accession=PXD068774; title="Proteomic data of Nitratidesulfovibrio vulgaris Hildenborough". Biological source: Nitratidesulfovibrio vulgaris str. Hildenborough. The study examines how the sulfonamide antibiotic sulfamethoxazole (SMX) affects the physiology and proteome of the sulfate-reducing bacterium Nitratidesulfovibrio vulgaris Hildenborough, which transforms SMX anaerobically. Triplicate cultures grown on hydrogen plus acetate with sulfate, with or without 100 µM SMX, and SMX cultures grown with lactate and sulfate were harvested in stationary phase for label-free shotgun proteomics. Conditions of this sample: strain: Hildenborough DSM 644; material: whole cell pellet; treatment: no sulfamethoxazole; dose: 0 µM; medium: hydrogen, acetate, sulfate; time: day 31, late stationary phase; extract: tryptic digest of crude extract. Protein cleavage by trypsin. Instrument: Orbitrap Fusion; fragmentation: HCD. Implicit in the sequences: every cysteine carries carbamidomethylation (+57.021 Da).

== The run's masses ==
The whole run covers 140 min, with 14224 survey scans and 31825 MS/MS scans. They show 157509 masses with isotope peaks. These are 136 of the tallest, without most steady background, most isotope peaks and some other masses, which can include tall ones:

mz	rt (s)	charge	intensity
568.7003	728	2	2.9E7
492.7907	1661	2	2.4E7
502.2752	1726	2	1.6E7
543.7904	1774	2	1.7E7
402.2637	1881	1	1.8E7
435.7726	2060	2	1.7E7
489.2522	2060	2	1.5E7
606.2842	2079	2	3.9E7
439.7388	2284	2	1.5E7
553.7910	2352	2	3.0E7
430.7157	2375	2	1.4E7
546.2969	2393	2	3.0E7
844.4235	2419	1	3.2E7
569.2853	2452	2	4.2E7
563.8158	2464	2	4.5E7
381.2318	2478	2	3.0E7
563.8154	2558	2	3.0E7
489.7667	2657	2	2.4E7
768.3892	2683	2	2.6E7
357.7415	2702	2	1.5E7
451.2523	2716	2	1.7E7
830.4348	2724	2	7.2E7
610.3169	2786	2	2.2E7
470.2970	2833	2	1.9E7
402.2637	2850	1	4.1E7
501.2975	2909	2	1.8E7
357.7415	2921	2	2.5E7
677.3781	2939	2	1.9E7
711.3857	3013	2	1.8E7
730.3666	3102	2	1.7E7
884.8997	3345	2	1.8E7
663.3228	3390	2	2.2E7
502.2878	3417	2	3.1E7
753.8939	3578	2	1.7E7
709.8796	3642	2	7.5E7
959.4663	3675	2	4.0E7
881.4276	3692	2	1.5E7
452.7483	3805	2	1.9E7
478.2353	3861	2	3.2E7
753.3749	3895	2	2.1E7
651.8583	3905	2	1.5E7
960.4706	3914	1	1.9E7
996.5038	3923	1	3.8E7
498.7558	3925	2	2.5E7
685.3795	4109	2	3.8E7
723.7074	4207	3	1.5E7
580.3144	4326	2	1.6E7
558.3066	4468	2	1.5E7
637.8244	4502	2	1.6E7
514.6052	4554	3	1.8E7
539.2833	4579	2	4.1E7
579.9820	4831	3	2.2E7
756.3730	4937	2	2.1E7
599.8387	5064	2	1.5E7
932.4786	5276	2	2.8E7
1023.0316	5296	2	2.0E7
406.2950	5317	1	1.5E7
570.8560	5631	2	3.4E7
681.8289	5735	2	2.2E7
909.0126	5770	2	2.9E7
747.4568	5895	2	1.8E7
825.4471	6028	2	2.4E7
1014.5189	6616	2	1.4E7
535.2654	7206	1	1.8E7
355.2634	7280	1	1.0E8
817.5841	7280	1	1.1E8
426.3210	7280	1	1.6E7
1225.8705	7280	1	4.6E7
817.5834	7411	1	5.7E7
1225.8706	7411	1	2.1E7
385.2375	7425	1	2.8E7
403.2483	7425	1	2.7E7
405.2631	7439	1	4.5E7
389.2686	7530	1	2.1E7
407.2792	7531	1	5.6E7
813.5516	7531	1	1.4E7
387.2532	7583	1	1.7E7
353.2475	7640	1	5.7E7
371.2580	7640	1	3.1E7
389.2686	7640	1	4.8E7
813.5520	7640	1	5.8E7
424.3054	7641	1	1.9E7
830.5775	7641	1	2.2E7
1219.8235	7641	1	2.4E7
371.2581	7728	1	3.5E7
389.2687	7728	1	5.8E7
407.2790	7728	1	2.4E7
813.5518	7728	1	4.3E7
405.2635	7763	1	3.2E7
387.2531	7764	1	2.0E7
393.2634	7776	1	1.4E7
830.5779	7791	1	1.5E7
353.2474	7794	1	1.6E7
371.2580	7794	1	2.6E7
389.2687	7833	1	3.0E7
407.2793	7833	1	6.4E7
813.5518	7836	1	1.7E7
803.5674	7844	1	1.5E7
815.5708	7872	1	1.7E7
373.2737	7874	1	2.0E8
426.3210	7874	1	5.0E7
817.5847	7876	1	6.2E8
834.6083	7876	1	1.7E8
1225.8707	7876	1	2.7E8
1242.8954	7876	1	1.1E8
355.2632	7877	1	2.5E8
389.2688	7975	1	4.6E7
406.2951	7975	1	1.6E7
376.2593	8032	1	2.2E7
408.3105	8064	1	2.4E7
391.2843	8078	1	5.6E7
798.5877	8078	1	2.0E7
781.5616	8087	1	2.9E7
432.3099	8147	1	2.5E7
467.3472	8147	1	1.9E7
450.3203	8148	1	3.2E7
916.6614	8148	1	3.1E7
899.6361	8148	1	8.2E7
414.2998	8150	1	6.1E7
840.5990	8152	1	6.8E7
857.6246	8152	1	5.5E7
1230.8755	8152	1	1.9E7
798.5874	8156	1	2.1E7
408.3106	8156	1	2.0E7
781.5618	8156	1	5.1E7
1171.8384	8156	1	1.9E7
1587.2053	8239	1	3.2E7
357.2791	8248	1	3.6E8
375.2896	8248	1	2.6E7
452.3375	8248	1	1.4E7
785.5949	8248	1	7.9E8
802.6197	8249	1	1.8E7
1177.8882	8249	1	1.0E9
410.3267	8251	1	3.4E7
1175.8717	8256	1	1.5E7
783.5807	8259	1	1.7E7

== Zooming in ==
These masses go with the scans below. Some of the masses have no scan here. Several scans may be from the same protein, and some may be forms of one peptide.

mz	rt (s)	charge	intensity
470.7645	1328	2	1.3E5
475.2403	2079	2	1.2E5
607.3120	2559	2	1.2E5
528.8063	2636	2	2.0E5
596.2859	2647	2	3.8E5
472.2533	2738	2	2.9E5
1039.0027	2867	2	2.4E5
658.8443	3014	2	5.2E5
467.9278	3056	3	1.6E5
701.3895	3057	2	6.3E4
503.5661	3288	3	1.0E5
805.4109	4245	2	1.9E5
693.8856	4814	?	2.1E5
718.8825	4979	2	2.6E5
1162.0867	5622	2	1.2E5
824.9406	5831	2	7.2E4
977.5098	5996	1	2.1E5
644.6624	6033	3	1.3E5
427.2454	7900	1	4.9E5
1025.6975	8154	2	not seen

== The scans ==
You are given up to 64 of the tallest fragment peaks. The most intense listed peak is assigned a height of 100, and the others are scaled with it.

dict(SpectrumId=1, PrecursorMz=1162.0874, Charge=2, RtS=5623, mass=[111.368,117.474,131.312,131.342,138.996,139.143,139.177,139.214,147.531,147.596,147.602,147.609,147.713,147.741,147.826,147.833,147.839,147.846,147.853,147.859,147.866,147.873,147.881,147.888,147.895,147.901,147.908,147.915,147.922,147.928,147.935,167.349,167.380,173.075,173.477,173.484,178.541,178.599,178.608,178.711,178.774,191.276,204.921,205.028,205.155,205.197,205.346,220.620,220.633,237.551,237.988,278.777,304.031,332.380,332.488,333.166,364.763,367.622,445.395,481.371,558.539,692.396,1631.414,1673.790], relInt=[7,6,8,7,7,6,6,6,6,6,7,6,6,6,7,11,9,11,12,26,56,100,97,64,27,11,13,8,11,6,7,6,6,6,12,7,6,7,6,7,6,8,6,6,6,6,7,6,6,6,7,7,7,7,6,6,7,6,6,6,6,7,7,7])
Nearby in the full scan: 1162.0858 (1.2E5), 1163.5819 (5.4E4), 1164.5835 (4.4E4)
Leading candidate: none found

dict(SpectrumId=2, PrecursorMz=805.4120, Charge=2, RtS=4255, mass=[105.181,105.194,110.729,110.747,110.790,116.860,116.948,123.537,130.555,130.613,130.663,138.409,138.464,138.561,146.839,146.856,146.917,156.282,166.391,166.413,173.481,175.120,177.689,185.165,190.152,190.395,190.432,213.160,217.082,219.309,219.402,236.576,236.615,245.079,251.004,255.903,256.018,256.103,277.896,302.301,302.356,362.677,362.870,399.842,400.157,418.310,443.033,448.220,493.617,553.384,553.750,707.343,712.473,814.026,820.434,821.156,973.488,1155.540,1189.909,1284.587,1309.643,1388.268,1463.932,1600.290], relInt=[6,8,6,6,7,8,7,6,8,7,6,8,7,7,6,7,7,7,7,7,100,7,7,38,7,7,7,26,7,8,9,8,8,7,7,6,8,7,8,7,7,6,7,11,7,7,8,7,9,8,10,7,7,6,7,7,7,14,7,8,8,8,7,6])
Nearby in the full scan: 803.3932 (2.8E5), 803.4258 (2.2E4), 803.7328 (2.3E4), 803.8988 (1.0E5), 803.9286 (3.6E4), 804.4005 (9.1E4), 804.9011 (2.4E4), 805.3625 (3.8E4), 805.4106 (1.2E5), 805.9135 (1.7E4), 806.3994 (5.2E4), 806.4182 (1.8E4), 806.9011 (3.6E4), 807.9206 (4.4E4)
Leading candidate: VIIEDGYLGMGSEVK - good
Assignments:
- a2, 185.165
- b2, 213.160
- y11, 1155.540
- y12, 1284.587
- y7, 707.343
- y8, 820.434

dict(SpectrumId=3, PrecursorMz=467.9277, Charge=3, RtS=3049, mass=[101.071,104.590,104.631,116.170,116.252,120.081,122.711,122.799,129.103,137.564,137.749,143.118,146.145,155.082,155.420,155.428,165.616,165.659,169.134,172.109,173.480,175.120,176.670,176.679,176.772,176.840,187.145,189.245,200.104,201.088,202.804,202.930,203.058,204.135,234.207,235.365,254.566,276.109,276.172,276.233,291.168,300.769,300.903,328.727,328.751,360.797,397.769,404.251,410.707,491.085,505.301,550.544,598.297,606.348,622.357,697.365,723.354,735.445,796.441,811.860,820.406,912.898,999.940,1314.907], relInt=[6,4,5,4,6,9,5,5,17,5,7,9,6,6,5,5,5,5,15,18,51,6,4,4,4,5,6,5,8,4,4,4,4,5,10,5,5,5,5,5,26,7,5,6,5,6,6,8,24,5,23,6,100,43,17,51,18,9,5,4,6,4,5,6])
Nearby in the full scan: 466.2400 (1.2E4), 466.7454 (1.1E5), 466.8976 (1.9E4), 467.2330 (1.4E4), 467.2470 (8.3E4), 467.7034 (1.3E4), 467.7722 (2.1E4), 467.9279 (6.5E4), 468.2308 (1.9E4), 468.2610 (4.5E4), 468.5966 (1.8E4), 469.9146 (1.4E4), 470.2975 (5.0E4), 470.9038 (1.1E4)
Leading candidate: ATRPGDVVTTLSGK - firm
Assignments:
- b6, 598.297
- b7, 697.365
- y6, 606.348
- y3, 291.168
- y5, 505.301
- y1-H2O, 129.103
- y4, 404.251
- b2-H2O, 155.082
- y2, 204.135
- b8, 796.441

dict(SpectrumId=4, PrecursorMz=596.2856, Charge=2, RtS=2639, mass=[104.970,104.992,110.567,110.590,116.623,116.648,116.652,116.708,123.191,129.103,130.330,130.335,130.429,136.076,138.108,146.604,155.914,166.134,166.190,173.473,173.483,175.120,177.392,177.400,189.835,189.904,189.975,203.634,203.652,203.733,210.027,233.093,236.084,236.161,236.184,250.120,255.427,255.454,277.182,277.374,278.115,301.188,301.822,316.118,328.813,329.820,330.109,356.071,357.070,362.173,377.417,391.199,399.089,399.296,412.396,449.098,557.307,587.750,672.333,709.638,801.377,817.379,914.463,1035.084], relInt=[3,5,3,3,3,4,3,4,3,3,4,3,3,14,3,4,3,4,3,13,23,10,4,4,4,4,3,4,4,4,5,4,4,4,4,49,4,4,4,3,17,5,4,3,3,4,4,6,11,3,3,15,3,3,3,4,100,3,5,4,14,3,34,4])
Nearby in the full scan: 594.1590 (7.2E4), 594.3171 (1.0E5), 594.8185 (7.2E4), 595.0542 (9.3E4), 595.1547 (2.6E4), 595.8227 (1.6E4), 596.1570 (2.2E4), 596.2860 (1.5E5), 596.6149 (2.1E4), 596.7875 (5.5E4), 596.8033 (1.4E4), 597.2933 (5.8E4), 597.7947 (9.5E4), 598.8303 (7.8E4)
Leading candidate: NYLEDPGIDR - firm
Assignments:
- y5, 557.307
- a2, 250.120
- y8, 914.463
- b2, 278.115
- b3, 391.199
- Y immonium, 136.076
- y7, 801.377
- y1, 175.120
- y6, 672.333

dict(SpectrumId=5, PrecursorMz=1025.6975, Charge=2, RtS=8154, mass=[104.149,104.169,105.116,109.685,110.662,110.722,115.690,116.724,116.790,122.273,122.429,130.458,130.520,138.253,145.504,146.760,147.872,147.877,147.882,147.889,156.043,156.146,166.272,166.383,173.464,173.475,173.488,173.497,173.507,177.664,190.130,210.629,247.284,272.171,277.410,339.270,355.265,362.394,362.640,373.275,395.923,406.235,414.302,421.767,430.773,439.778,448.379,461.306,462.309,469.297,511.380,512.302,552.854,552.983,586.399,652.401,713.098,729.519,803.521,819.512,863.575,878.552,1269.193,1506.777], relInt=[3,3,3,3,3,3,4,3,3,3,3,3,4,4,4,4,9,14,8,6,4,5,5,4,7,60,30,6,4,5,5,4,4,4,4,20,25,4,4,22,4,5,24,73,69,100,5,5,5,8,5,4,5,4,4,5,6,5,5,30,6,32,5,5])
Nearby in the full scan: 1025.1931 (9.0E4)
Leading candidate: not identified

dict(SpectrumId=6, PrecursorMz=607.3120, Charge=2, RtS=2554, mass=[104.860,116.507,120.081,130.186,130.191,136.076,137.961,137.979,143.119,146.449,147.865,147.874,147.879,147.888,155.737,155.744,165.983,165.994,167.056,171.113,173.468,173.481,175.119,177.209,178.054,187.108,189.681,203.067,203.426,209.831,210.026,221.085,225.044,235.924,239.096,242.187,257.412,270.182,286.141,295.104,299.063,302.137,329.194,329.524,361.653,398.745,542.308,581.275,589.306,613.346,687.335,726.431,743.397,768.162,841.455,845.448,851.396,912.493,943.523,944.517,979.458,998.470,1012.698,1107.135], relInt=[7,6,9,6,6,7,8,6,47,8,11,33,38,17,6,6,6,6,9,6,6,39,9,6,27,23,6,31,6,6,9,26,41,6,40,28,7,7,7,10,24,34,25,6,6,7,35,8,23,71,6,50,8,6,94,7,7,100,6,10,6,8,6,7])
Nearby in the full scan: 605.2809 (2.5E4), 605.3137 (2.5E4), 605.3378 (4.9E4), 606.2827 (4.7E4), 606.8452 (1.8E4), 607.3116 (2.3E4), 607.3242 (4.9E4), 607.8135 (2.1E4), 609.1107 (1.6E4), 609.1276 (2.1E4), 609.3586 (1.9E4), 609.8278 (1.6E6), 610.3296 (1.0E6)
Leading candidate: SDVADLANVGPR - firm
Assignments:
- y9, 912.493
- y8, 841.455
- y6, 613.346
- y7, 726.431
- y5, 542.308
- b3, 302.137
- b2, 203.067
- y3, 329.194
- y1, 175.119
- internal DVA, 286.141

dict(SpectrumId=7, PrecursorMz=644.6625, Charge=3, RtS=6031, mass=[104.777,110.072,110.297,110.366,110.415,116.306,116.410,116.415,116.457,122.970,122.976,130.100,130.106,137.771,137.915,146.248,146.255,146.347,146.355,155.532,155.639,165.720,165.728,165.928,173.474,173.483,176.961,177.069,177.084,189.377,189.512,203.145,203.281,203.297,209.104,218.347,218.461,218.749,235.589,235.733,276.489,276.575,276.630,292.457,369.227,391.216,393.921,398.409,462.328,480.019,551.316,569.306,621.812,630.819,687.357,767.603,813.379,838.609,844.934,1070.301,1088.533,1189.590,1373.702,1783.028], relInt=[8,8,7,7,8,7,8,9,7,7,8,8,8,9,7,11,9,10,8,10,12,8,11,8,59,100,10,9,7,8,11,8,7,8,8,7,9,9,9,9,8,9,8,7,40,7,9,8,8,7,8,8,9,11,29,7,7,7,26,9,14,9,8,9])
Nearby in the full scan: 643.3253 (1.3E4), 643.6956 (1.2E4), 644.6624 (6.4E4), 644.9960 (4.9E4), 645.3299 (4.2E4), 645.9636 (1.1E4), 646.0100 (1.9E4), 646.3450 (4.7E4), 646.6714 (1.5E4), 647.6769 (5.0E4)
Leading candidate: SGVDSIIATFKDEAEPPR - good
Assignments:
- y3, 369.227
- y12²⁺, 687.357
- y15²⁺, 844.934
- y9, 1088.533
- y11²⁺, 630.819
- y11-H2O²⁺, 621.812
- y10, 1189.590
- y12, 1373.702
- y5, 569.306
- y7, 813.379

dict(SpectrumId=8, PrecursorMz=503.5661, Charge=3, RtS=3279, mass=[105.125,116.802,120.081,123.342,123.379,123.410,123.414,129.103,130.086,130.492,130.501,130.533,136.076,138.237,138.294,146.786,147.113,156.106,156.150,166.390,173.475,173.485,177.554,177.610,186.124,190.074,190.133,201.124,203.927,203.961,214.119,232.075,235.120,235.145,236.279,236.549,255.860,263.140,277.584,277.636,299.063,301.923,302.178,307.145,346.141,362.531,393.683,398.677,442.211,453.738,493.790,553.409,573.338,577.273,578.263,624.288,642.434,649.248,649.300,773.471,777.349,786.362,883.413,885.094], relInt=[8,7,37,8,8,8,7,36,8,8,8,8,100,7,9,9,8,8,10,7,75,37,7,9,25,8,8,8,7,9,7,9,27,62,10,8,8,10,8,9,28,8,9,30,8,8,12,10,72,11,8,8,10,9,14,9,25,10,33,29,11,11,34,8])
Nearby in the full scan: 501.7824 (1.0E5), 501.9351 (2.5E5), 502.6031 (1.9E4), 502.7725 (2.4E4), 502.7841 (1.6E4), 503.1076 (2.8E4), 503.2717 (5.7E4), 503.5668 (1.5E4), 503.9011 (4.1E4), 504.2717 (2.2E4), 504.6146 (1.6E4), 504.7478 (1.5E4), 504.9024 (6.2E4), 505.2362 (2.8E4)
Leading candidate: YVFTDPHAAAECK - firm
Assignments:
- Y immonium, 136.076
- y8²⁺, 442.211
- a2, 235.145
- F immonium, 120.081
- y1-H2O, 129.103
- y8, 883.413
- y6, 649.300
- y2, 307.145
- internal PH, 235.120
- y5, 578.263
- y7²⁺, 393.683
- y7, 786.362
- b2, 263.140
- internal PHAAAE, 577.273
- y1, 147.113
- y1-NH3, 130.086
- internal AAA, 214.119

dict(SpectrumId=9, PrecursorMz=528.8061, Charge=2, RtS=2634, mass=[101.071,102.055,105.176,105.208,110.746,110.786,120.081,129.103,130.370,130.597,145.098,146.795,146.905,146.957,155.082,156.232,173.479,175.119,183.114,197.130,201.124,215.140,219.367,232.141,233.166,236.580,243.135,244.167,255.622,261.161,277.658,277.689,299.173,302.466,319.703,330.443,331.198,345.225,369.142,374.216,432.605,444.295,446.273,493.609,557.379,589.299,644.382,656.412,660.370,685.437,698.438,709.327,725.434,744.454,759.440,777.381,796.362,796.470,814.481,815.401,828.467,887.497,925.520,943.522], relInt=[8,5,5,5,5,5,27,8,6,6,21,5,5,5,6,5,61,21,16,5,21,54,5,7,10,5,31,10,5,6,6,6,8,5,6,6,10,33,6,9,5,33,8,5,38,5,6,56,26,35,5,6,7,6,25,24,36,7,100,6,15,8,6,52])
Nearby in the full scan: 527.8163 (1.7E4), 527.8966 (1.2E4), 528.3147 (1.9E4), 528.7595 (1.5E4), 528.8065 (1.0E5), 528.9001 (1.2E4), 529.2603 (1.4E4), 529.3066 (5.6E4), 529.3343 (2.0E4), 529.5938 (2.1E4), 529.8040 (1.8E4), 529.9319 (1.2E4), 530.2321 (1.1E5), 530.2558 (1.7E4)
Leading candidate: IEEQLVGIR - firm
Assignments:
- y7, 814.481
- a2, 215.140
- y8, 943.522
- y5, 557.379
- y6, 685.437
- y4, 444.295
- y3, 345.225
- b2, 243.135
- y1, 175.119
- Q immonium, 101.071
- y7-H2O, 796.470
- y8-H2O, 925.520
- E immonium, 102.055
Likely also present: LGQVSVIEGR/2 at m/z 529.30, with y2 232.141, b3 299.173, y6 660.370, y7 759.440, y8 887.497

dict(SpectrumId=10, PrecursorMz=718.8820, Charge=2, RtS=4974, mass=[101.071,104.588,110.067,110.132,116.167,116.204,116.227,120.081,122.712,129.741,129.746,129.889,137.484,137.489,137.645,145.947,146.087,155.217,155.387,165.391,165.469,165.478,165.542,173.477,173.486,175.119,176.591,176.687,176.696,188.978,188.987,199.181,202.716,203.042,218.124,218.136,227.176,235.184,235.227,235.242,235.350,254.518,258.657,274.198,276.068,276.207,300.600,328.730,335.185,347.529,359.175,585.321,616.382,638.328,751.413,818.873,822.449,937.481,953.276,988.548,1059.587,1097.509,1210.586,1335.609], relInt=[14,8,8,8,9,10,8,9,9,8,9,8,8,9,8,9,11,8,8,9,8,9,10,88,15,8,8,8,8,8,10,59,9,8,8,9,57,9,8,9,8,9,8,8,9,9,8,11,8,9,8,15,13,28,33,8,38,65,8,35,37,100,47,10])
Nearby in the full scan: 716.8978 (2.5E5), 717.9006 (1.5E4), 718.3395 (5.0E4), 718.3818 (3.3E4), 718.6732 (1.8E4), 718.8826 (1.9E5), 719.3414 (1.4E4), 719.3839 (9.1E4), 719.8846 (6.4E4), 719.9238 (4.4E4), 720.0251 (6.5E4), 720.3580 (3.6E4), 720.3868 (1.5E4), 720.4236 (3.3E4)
Leading candidate: LLLCDALTYAQR - firm
Assignments:
- y9, 1097.509
- y8, 937.481
- a2, 199.181
- b2, 227.176
- y10, 1210.586
- y7, 822.449
- y6, 751.413
- y5, 638.328
- Q immonium, 101.071
- internal CD, 276.068
- y1, 175.119

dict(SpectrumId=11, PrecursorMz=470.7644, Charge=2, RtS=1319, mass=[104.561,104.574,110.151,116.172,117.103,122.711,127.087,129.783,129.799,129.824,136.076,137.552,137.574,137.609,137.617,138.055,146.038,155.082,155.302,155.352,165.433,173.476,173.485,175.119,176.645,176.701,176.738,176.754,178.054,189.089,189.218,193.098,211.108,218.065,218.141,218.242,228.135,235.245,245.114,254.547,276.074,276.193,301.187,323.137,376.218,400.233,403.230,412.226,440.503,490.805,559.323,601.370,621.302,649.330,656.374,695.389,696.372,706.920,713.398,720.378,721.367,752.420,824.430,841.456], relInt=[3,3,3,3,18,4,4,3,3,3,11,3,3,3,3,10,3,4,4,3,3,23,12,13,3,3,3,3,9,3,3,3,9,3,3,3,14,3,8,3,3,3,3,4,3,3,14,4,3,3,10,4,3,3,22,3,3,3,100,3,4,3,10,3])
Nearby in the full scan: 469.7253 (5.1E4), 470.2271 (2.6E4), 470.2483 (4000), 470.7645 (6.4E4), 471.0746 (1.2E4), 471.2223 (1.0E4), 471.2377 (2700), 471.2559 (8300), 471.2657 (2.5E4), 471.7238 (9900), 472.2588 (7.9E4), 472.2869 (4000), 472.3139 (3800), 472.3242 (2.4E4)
Leading candidate: VQGPGVVER - firm
Assignments:
- y7, 713.398
- y6, 656.374
- y3, 403.230
- b2, 228.135
- y1, 175.119
- y8-NH3, 824.430
- y5, 559.323
- b2-NH3, 211.108
- internal GP-CO, 127.087
- y8-H2O²⁺, 412.226
- internal GP, 155.082
- y7-NH3, 696.372
- y7-H2O, 695.389
- y8, 841.456

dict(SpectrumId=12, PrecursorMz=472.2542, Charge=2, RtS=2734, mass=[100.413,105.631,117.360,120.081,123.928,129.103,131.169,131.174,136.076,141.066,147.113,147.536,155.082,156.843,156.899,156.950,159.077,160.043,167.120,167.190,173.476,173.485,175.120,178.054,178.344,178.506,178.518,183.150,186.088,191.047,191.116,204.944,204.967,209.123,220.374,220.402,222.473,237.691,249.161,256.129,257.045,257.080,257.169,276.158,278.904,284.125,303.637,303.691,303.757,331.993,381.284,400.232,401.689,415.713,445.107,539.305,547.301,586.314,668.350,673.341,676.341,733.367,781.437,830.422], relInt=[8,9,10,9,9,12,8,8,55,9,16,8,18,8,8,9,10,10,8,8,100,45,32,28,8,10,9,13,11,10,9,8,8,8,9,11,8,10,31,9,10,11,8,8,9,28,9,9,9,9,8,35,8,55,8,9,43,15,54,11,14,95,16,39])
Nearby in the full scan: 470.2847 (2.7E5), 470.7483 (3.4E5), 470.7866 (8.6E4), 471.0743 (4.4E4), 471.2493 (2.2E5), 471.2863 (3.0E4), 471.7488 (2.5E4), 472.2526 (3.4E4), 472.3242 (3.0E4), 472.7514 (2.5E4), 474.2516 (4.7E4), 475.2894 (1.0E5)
Leading candidate: LPGEFGPAR - firm
Assignments:
- y7, 733.367
- y8²⁺, 415.713
- y5, 547.301
- y8, 830.422
- y4, 400.232
- y1, 175.120
- internal PGE, 284.125
- y6, 676.341
- a2, 183.150
- F immonium, 120.081

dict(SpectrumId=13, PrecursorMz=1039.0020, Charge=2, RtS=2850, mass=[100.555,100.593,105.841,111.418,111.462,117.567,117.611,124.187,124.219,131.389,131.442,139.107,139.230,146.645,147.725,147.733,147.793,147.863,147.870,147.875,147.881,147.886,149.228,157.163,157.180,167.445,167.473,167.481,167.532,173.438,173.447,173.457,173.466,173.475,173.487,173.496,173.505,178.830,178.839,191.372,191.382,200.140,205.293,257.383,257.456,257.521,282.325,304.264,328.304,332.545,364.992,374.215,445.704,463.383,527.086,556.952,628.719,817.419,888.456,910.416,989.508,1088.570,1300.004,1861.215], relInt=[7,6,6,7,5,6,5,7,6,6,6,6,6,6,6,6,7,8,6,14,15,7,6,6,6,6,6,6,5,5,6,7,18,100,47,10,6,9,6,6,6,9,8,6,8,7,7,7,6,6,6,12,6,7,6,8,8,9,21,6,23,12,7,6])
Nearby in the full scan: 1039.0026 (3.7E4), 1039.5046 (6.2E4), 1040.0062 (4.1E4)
Leading candidate: NITSGEGGCIVTADQTVAQR - good
Assignments:
- y9, 989.508
- y8, 888.456
- y10, 1088.570
- y3, 374.215
- y7, 817.419
- a2, 200.140

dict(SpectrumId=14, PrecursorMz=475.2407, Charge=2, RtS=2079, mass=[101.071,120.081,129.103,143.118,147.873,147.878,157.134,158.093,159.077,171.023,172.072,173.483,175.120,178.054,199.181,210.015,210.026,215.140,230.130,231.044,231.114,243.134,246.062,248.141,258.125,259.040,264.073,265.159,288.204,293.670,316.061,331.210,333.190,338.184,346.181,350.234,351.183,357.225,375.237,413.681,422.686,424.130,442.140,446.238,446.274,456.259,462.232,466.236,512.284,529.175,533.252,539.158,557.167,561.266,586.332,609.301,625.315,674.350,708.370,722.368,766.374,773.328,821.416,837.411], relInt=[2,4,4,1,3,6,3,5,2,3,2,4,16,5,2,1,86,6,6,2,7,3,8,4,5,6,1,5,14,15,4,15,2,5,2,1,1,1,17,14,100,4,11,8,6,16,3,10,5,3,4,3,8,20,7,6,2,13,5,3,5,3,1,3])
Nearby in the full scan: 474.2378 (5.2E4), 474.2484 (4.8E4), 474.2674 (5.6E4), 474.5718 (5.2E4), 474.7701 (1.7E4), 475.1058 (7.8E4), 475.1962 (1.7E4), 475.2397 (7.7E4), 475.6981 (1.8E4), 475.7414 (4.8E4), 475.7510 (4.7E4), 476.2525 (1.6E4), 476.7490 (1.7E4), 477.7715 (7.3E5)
Leading candidate: QFIDDGVR - firm
Assignments:
- y5, 561.266
- y1, 175.120
- y3, 331.210
- y6, 674.350
- p-H2O²⁺, 466.236
- y4, 446.238
- b2-H2O, 258.125
- y1-NH3, 158.093
- F immonium, 120.081
- a2, 248.141
- a1, 101.071
- y7, 821.416

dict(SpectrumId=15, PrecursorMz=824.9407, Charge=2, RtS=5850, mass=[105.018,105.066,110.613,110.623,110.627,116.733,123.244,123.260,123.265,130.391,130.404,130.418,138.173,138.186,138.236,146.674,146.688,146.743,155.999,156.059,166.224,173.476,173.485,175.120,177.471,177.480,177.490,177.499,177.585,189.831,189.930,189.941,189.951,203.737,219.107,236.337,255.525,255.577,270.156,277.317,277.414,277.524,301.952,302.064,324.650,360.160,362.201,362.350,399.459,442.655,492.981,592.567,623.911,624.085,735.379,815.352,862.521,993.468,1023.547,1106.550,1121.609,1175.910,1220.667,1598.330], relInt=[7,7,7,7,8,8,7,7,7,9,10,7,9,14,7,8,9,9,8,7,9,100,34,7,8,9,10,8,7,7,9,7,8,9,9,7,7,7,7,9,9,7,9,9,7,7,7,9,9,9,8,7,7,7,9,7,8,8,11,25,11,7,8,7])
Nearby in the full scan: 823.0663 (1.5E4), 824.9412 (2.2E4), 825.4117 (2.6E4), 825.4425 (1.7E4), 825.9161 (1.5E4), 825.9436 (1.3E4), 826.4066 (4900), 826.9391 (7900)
Leading candidate: VAEEVVCGALLGLYR - fair
Assignments:
- y10, 1121.609
- y8, 862.521
- y11, 1220.667
- y1, 175.120
Likely also present: MDLALLEEAGTPFSR/2 at m/z 825.41, with b3 360.160, y7 735.379, y9 993.468, y10 1106.550

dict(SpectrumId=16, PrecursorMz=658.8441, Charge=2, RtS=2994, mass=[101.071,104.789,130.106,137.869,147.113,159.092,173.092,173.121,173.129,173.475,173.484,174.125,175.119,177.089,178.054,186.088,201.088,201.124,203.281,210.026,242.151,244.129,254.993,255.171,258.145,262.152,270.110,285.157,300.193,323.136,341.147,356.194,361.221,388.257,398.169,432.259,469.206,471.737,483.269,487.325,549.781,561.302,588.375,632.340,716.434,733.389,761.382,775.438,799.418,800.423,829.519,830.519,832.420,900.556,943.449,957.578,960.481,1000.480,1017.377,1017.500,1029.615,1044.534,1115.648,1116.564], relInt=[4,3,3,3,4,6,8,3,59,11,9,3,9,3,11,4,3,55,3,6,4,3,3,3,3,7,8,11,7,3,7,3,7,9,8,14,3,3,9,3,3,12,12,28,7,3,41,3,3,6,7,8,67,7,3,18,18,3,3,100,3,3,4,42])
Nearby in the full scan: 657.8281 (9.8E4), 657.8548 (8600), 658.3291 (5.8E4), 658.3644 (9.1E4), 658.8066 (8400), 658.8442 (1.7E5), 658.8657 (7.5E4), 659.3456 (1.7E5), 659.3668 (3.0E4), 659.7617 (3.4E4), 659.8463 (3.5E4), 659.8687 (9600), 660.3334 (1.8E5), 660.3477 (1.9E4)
Leading candidate: SIVGQAEAEAVSR - firm
Assignments:
- y10, 1017.500
- y8, 832.420
- a2, 173.129
- b2, 201.124
- y11, 1116.564
- y7, 761.382
- y6, 632.340
- y9, 960.481
- y4, 432.259
- y5, 561.302
- internal VGQ, 285.157
- y1, 175.119
- b3, 300.193
- y2, 262.152
- y3, 361.221
- Q immonium, 101.071
- internal GQ, 186.088
- internal AVS, 258.145
- y10-NH3, 1000.480
- y9-H2O²⁺, 471.737
- y11-H2O²⁺, 549.781
- y9-NH3, 943.449
- internal VGQA, 356.194
Likely also present: EASAGALQTVLQK/2 at m/z 658.36, with y1 147.113, b2 201.088, y3 388.257, y4 487.325, y5 588.375, y6 716.434, y7 829.519, y8 900.556, y9 957.578, y11 1115.648

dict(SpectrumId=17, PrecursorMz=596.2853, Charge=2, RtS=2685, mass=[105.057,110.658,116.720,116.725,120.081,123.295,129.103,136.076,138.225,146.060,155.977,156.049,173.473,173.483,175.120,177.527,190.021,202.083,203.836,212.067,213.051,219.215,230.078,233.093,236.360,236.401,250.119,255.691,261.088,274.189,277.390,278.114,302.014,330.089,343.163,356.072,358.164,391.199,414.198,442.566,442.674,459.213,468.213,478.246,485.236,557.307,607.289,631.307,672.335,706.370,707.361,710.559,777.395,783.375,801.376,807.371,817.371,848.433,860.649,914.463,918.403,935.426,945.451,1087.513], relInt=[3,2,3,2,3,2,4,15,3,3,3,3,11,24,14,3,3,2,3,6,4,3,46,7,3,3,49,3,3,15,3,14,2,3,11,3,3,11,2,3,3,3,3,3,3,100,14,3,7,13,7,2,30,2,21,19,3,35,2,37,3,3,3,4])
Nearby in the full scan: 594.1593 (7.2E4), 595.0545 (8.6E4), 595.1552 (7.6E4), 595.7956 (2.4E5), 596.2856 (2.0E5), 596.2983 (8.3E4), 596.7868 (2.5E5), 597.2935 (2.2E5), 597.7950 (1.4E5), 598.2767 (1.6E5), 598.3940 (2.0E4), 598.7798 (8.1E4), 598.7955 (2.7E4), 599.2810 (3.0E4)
Same precursor as scan 4. The peaks in common include that scan's b2, b3, y1, y5, y6, y7 and y8.
Leading candidate: NYLEDPGIDR - firm
Assignments:
- y5, 557.307
- a2, 250.119
- y8, 914.463
- y7, 801.376
- Y immonium, 136.076
- y1, 175.120
- b2, 278.114
- b3, 391.199
- y6, 672.335
- internal LED, 358.164
- b2-NH3, 261.088

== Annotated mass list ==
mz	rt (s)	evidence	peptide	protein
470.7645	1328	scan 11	VQGPGVVER	uraA
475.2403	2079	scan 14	QFIDDGVR	pepA
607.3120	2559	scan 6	SDVADLANVGPR	pepA
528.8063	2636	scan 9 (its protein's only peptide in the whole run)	IEEQLVGIR	Methyltransferase small (Q729Y8) (rests on one peptide)
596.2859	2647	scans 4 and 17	NYLEDPGIDR	uraA
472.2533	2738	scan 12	LPGEFGPAR	Aminotransferase, DegT/DnrJ/EryC1/StrS family (Q72FY8)
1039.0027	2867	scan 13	NITSGEGGCIVTADQTVAQR	Aminotransferase, DegT/DnrJ/EryC1/StrS family (Q72FY8)
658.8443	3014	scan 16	SIVGQAEAEAVSR	Aminotransferase, DegT/DnrJ/EryC1/StrS family (Q72FY8)
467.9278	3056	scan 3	ATRPGDVVTTLSGK	pepA
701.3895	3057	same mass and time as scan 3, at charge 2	ATRPGDVVTTLSGK	pepA
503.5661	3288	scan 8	YVFTDPHAAAECK	Anaerobic glycerol-3-phosphate dehydrogenase, A subunit, putative (Q72AQ2)
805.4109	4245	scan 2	VIIEDGYLGMGSEVK	Aminotransferase, DegT/DnrJ/EryC1/StrS family (Q72FY8)
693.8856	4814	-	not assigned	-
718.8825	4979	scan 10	LLLCDALTYAQR	pepA
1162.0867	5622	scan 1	not assigned	-
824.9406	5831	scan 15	VAEEVVCGALLGLYR (uncertain)	pepA, if the peptide is right
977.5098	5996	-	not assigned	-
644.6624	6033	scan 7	SGVDSIIATFKDEAEPPR	Anaerobic glycerol-3-phosphate dehydrogenase, A subunit, putative (Q72AQ2)
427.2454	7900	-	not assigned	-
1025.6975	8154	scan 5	not assigned	-

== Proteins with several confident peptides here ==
- Scans 2, 12, 13 and 16: 4 peptides of Aminotransferase, DegT/DnrJ/EryC1/StrS family (DVU_0075, Q72FY8). These scans cover residues 10-37, 186-205 and 256-264 of its 377 residues.
- Scans 3, 6, 10 and 14: 4 peptides of Probable cytosol aminopeptidase (pepA, Q72F03). These scans cover residues 332-345, 358-369, 434-445 and 458-465 of its 507 residues. Scan 15 may belong here too.
- Scans 4, 11 and 17: 2 peptides of Uracil permease (uraA, Q72DA3). These scans cover residues 111-119 and 260-269 of its 419 residues.
- Scans 7 and 8: 2 peptides of Anaerobic glycerol-3-phosphate dehydrogenase, A subunit, putative (DVU_1940, Q72AQ2). These scans cover residues 54-66 and 417-434 of its 516 residues.